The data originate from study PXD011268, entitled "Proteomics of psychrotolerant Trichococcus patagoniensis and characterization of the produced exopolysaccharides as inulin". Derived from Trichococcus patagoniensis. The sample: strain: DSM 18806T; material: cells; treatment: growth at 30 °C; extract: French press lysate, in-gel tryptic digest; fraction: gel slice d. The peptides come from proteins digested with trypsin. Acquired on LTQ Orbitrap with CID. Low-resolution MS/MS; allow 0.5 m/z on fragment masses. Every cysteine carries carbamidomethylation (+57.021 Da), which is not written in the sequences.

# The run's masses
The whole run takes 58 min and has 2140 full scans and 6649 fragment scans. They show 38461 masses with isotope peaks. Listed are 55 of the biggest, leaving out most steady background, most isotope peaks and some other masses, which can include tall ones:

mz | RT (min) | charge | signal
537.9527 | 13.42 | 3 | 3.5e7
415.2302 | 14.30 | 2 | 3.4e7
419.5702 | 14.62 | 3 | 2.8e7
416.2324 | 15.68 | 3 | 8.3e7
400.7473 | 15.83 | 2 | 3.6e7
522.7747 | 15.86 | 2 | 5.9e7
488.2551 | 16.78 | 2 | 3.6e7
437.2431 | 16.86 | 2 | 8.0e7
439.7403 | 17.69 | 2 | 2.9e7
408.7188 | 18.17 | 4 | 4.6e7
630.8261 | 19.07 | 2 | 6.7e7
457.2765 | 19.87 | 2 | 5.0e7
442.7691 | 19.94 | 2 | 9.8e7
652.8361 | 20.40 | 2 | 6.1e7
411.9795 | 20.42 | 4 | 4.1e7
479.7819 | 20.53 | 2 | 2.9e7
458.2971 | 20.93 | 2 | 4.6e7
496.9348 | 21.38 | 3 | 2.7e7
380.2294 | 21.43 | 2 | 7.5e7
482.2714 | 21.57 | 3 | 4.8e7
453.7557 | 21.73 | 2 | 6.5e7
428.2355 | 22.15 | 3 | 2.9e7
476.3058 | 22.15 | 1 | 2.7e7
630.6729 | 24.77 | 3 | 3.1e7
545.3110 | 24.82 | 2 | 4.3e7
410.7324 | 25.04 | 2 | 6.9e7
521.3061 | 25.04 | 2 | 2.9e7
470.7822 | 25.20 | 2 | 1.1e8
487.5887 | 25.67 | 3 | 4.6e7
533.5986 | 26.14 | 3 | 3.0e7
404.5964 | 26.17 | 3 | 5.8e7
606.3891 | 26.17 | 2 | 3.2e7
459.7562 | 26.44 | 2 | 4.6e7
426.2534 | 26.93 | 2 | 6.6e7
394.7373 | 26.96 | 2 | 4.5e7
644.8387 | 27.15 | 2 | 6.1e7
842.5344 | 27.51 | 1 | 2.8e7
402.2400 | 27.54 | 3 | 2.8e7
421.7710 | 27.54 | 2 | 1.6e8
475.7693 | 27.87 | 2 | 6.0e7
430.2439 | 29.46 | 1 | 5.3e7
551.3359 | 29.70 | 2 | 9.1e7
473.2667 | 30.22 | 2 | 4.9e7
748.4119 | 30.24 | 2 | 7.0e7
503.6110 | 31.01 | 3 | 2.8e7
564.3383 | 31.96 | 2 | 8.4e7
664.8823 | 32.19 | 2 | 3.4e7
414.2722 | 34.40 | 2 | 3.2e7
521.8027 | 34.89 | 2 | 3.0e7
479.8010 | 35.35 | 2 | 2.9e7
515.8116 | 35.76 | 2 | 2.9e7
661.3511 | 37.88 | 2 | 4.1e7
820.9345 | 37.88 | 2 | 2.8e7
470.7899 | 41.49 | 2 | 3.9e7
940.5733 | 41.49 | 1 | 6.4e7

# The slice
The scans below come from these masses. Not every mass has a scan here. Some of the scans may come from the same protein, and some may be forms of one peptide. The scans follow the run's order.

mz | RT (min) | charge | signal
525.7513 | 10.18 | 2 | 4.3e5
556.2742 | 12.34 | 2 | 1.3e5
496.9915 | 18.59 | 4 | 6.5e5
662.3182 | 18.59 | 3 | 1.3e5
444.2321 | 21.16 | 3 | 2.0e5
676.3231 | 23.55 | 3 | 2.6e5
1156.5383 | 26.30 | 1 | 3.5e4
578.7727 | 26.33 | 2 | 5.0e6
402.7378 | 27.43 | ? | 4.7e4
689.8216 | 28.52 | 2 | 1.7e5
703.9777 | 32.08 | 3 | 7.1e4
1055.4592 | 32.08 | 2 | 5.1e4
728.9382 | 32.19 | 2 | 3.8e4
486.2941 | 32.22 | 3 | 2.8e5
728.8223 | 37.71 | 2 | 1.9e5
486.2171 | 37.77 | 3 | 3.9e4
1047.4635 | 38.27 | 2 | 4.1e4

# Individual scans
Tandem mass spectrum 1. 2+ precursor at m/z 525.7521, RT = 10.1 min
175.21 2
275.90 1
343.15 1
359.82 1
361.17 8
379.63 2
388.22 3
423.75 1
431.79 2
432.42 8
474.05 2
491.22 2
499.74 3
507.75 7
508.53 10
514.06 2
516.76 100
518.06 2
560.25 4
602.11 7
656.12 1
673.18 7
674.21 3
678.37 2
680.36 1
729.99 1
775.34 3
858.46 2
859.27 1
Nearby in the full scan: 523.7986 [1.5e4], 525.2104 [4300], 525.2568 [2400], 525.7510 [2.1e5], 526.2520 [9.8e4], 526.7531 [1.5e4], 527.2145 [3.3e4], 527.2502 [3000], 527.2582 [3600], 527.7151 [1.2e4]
Annotation: {"y3": 361.17, "y7++": 388.22, "y4": 432.42, "precursor-H2O++": 516.76, "y5": 560.25, "b5-NH3": 602.11, "b6-NH3": 673.18, "y7": 775.34}
Rank 1: QFTNQAGER
ID confidence: almost certain, 99%

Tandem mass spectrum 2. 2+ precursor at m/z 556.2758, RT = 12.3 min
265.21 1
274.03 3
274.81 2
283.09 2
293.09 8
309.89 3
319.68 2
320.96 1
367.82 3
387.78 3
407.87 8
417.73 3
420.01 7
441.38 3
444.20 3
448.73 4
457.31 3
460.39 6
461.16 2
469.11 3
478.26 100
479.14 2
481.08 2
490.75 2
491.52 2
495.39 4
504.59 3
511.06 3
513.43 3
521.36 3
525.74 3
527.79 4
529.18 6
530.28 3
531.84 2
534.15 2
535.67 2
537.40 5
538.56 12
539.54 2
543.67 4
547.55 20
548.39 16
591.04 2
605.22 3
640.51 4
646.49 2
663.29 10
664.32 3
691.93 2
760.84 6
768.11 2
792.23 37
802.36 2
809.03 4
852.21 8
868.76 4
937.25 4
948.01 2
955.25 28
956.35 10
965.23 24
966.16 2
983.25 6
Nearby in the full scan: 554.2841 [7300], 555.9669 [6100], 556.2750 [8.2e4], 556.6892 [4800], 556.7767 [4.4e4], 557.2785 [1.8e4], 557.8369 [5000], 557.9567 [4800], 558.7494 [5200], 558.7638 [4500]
Annotation: {"y3": 420.01, "y7++": 478.26, "y5": 663.29, "y5 isotope": 664.32, "y6": 792.23, "b7": 852.21, "y7": 955.25, "y7 isotope": 956.35, "b8": 965.23, "b8 isotope": 966.16}
Rank 1: GVYEDKCIK
ID confidence: almost certain, 99%

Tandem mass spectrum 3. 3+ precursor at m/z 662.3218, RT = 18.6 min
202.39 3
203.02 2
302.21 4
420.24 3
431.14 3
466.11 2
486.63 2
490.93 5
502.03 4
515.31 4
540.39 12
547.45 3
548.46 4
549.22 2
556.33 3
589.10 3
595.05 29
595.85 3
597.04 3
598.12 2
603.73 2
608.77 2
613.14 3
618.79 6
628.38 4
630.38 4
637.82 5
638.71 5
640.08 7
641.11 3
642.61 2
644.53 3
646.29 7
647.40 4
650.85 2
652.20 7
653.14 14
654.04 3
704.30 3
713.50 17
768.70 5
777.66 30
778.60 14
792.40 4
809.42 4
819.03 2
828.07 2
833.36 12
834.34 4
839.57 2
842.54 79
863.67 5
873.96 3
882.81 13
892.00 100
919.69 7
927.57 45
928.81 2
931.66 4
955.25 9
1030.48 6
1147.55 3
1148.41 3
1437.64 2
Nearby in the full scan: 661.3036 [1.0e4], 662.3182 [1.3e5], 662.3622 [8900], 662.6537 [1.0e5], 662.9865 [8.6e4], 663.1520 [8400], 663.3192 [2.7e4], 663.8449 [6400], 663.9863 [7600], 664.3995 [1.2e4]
Compared with scan 2, the neutral mass is about 873.41 Da heavier. Recurring here: scan 2's y3, y6 and y7.
Annotation: {"b2": 203.02, "b3": 302.21, "y3": 420.24, "b4": 431.14, "y4": 548.46, "y15+++": 595.05, "y5-NH3": 646.29, "b12-H2O++ or b12-NH3++": 653.14, "y12++": 713.50, "y13++": 777.66, "y6": 792.40, "y14-H2O++": 833.36, "y14++": 842.54, "y15-H2O++": 882.81, "y15++": 892.00, "y16++": 927.57, "y7": 955.25, "b10": 1030.48, "b13": 1437.64}
Rank 1: MAVEETGRGVYEDKCIK
ID confidence: almost certain, 99%

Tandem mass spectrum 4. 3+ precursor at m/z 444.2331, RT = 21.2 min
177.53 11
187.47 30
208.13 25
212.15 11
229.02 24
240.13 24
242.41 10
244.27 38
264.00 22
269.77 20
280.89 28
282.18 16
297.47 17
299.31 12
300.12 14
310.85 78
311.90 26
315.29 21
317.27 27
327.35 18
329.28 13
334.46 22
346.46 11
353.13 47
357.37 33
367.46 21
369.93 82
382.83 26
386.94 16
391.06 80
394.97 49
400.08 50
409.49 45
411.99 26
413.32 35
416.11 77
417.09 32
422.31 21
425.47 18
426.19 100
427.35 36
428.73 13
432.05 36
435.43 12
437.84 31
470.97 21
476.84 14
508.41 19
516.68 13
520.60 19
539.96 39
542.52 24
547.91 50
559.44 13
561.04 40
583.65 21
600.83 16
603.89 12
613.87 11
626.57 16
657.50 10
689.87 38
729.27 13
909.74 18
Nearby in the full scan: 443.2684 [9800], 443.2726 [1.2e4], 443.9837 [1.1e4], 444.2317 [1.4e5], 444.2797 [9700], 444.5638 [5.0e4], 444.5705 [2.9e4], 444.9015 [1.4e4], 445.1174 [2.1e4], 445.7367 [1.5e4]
Annotation: no assignments
Rank 1: unassigned

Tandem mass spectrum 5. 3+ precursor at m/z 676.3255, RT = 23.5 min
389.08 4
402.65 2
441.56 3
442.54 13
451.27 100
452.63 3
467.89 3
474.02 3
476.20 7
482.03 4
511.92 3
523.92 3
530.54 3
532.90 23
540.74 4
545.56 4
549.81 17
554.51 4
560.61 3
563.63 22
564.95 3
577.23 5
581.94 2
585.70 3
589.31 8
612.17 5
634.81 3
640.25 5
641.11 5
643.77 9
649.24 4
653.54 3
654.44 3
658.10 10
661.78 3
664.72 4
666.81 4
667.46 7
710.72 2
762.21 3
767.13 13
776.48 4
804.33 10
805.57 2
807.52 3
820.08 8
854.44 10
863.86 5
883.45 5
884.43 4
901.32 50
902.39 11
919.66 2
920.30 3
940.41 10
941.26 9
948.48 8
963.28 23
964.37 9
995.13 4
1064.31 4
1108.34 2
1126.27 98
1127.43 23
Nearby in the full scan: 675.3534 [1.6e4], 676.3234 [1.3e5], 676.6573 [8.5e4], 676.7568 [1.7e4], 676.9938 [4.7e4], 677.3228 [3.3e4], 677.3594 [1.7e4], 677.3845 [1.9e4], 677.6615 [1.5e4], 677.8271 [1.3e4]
Annotation: {"y4": 389.08, "y9++": 451.27, "y5": 476.20, "y10++": 532.90, "b10++": 563.63, "y6": 589.31, "b11++": 612.17, "y7-H2O": 658.10, "b14-H2O++": 767.13, "y8": 804.33, "b15++": 820.08, "y16++": 854.44, "y9": 901.32, "y9 isotope": 902.39, "y18++": 948.48, "b9": 963.28, "b9 isotope": 964.37, "y10": 1064.31, "b10": 1126.27, "b10 isotope": 1127.43}
Rank 1: MGMTEKADVYPQSLSGGQK
ID confidence: almost certain, 99%

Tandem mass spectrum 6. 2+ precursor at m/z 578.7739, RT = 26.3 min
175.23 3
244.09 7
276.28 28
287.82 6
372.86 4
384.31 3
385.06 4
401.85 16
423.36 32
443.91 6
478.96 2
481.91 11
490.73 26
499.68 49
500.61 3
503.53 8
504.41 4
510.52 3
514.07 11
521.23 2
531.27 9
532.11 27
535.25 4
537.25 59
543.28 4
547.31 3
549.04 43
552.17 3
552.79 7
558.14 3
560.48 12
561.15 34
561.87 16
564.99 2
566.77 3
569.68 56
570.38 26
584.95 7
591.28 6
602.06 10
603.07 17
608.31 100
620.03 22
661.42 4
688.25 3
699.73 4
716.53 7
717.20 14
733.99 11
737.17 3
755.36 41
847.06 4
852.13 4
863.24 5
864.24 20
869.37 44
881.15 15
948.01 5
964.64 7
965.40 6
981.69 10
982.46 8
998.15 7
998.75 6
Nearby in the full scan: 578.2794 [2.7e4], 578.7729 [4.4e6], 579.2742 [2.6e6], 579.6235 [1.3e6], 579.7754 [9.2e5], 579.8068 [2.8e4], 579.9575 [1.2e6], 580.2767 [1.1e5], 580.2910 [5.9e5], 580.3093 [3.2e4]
Annotation: {"y1": 175.23, "y2": 276.28, "b4-NH3": 385.06, "b4": 401.85, "y3": 423.36, "y8-H2O++": 490.73, "y8++": 499.68, "a5": 521.23, "b5-H2O": 531.27, "b5-NH3": 532.11, "y9++": 535.25, "y4": 537.25, "b5": 549.04, "precursor-H2O++": 569.68, "y5-NH3": 591.28, "b6-H2O": 602.06, "b6-NH3": 603.07, "y5": 608.31, "b6": 620.03, "b7-NH3": 717.20, "y6": 755.36, "b8-H2O": 863.24, "b8-NH3": 864.24, "y7": 869.37, "b8": 881.15}
Rank 1: SAENFANFTR
ID confidence: almost certain, 99%

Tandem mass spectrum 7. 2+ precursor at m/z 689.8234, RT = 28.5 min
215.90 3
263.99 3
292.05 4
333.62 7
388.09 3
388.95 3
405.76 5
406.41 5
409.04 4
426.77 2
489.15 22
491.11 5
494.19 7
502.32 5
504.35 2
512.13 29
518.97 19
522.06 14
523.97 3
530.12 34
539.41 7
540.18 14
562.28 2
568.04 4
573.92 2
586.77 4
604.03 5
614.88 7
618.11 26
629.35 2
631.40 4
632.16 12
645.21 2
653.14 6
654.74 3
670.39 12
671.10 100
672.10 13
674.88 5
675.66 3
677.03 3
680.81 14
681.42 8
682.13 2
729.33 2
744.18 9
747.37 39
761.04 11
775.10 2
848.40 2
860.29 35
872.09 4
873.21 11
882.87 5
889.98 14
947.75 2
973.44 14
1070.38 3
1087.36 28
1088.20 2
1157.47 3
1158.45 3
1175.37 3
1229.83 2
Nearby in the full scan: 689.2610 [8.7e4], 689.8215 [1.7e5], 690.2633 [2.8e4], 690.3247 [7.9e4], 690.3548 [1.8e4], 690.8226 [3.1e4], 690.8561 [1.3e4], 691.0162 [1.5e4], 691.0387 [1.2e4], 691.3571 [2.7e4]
Annotation: {"a2": 263.99, "b2": 292.05, "b3-H2O": 388.09, "y5": 489.15, "a4": 491.11, "b4": 518.97, "a5": 604.03, "y6": 618.11, "b5": 632.16, "precursor-H2O++": 680.81, "y7-H2O": 729.33, "b6-NH3": 744.18, "y7": 747.37, "b6": 761.04, "y8": 860.29, "b7-H2O": 872.09, "b7-NH3": 873.21, "b7": 889.98, "y9": 973.44, "y10": 1087.36, "b10-H2O": 1157.47, "b10-NH3": 1158.45, "b10": 1175.37}
Rank 1: CMNLLEEPTSGK
ID confidence: almost certain, 99%

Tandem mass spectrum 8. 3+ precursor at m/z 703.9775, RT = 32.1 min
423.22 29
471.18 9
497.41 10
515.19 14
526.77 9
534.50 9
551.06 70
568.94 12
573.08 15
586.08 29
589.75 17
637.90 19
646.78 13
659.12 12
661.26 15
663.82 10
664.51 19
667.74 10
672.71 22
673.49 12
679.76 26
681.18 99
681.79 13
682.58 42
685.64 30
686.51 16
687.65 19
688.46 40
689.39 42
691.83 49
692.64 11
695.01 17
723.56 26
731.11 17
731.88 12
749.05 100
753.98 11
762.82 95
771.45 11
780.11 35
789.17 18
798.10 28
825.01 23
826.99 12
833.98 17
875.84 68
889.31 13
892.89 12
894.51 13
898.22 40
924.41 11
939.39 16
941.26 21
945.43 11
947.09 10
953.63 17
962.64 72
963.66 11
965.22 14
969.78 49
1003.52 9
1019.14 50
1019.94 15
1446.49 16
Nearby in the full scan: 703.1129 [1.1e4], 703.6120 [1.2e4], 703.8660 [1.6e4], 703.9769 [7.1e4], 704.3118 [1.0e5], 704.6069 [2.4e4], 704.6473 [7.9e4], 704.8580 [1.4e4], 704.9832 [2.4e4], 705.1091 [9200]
Annotation: {"y3": 423.22, "y7++": 471.18, "b5": 515.19, "y4": 551.06, "y9++": 573.08, "b6": 586.08, "y10++": 637.90, "y11++": 681.18, "b13++": 723.56, "b7-H2O": 731.11, "b7": 749.05, "y12++": 762.82, "b14++": 780.11, "y13++": 798.10, "y14++": 833.98, "y15++": 898.22, "y7": 941.26, "y16++": 962.64, "b9": 965.22, "b13": 1446.49}
Rank 1: GQEEAAYSEGFNYIQTM[Oxidation]R
ID confidence: almost certain, 99%

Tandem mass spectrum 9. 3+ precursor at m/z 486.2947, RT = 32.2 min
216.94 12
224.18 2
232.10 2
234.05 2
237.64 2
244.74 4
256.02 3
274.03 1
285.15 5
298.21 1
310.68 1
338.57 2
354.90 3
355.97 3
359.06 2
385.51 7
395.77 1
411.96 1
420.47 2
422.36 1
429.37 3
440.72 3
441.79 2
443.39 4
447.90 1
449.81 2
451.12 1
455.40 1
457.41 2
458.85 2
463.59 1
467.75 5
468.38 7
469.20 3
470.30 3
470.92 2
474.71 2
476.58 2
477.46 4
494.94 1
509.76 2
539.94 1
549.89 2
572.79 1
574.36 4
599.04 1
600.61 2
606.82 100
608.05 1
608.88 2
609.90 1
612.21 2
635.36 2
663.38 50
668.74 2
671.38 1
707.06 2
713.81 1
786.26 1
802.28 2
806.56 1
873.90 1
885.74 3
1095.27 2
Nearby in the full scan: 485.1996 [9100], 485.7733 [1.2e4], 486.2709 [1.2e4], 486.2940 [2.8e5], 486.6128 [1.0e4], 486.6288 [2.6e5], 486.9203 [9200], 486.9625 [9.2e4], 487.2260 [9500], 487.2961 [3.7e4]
Annotation: {"a2": 216.94, "y8++": 443.39, "b9++": 470.92, "y10++": 549.89, "y5": 574.36, "y11++": 606.82, "y12++": 663.38, "y8": 885.74}
Rank 1: MINNVVLVGRLTK
ID confidence: highly likely, 90%
Runners-up: MINNVVLVGRITK (less likely, 5%)
These differ only by I and L, which have the same mass.

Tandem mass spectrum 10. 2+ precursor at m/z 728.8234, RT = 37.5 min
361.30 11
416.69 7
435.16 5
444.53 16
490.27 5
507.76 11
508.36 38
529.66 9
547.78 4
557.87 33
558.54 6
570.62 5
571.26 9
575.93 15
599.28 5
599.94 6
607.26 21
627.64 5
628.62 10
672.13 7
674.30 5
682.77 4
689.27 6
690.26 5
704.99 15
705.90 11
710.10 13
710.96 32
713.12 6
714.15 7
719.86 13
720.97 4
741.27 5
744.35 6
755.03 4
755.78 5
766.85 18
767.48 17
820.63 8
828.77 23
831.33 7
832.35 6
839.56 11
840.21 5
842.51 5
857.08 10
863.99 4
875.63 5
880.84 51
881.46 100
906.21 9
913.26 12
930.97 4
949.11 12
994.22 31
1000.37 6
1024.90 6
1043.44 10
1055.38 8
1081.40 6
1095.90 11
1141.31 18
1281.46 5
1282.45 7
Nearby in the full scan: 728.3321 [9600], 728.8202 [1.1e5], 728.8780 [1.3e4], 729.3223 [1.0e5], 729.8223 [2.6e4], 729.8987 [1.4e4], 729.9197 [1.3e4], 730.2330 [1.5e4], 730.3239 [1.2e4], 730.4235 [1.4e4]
Annotation: {"y3": 508.36, "y8++": 571.26, "b5": 575.93, "y4": 607.26, "y9++": 628.62, "b6-H2O": 672.13, "precursor-H2O++": 719.86, "y6": 881.46, "b8": 949.11, "y7": 994.22, "y8": 1141.31, "b10": 1282.45}
Rank 1: EADFINCVM[Oxidation]WR
ID confidence: almost certain, 99%

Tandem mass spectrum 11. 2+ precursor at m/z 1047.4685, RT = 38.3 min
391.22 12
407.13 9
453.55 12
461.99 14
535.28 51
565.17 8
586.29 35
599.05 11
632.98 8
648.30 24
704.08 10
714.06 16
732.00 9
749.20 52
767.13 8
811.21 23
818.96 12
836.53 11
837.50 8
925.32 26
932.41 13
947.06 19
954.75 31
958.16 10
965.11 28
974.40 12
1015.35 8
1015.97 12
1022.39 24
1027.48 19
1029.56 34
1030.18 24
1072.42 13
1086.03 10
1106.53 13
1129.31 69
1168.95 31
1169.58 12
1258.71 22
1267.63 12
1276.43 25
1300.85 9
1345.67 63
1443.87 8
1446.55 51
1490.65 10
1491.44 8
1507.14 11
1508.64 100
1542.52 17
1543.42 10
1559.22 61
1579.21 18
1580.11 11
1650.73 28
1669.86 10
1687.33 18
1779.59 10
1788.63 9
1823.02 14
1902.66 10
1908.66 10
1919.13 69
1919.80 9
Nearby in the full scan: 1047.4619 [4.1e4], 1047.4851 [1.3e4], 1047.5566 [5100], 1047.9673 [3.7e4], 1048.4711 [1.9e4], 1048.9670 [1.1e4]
Relative to scan 8, the neutral mass is about 15.99 Da lighter. The peaks in common include that scan's b6, b7, b9 and b13. Shifted by that mass, divided by the ion's charge: that scan's y3 to 407.13, y4 to 535.28, y7 to 925.32, y9++ to 565.17, y16++ to 954.75.
Annotation: {"y3": 407.13, "y4": 535.28, "y9++": 565.17, "b6": 586.29, "y5": 648.30, "b7": 749.20, "y6": 811.21, "b8": 836.53, "y7": 925.32, "y16++": 954.75, "b9": 965.11, "b10": 1022.39, "y8": 1072.42, "y9": 1129.31, "b11": 1169.58, "y10": 1258.71, "y11": 1345.67, "b13": 1446.55, "y12-H2O": 1490.65, "y12": 1508.64, "b14-NH3": 1542.52, "b14-NH3 isotope": 1543.42, "y14": 1650.73, "y15": 1779.59, "b16": 1788.63, "b17-NH3": 1902.66, "y16": 1908.66, "b17": 1919.80}
Rank 1: GQEEAAYSEGFNYIQTMR
ID confidence: almost certain, 99%

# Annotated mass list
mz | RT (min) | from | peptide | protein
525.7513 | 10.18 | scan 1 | QFTNQAGER | Single-stranded DNA-binding protein (A0A2T5IIM9)
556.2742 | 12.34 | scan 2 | GVYEDKCIK | Aldehyde-alcohol dehydrogenase (A0A2T5I843)
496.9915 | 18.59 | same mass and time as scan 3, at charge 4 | MAVEETGRGVYEDKCIK | Aldehyde-alcohol dehydrogenase (A0A2T5I843)
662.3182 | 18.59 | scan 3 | MAVEETGRGVYEDKCIK | Aldehyde-alcohol dehydrogenase (A0A2T5I843)
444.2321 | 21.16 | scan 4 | unlabelled | -
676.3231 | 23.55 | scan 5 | MGMTEKADVYPQSLSGGQK | Amino acid ABC transporter ATP-binding protein (PAAT family) (A0A2T5IHL4)
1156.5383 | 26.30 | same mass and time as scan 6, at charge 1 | SAENFANFTR | Single-stranded DNA-binding protein (A0A2T5IIM9)
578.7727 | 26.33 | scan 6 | SAENFANFTR | Single-stranded DNA-binding protein (A0A2T5IIM9)
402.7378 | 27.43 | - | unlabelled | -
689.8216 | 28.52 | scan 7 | CMNLLEEPTSGK | Amino acid ABC transporter ATP-binding protein (PAAT family) (A0A2T5IHL4)
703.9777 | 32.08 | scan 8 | GQEEAAYSEGFNYIQTM[Oxidation]R | Putative glutamine transport system permease protein (A0A2T5IHI3)
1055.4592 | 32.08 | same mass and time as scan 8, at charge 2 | GQEEAAYSEGFNYIQTM[Oxidation]R | Putative glutamine transport system permease protein (A0A2T5IHI3)
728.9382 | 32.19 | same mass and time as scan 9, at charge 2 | MINNVVLVGRLTK | Single-stranded DNA-binding protein (A0A2T5IIM9)
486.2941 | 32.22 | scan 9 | MINNVVLVGRLTK | Single-stranded DNA-binding protein (A0A2T5IIM9)
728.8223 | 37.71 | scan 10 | EADFINCVM[Oxidation]WR | Single-stranded DNA-binding protein (A0A2T5IIM9)
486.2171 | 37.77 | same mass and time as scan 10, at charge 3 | EADFINCVM[Oxidation]WR | Single-stranded DNA-binding protein (A0A2T5IIM9)
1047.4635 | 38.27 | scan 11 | GQEEAAYSEGFNYIQTMR | Putative glutamine transport system permease protein (A0A2T5IHI3)

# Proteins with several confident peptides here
- Scans 1, 6, 9 and 10: 4 peptides of Single-stranded DNA-binding protein (C8U37_11359, A0A2T5IIM9). These scans cover residues 1-13, 36-55 and 57-66 of its 183 residues.
- Scans 2 and 3: 2 peptides of Aldehyde-alcohol dehydrogenase (C8U37_1337, A0A2T5I843). These scans cover residues 64-80 of its 867 residues.
- Scans 5 and 7: 2 peptides of Amino acid ABC transporter ATP-binding protein (PAAT family) (C8U37_11458, A0A2T5IHL4). These scans cover residues 46-57 and 124-142 of its 240 residues.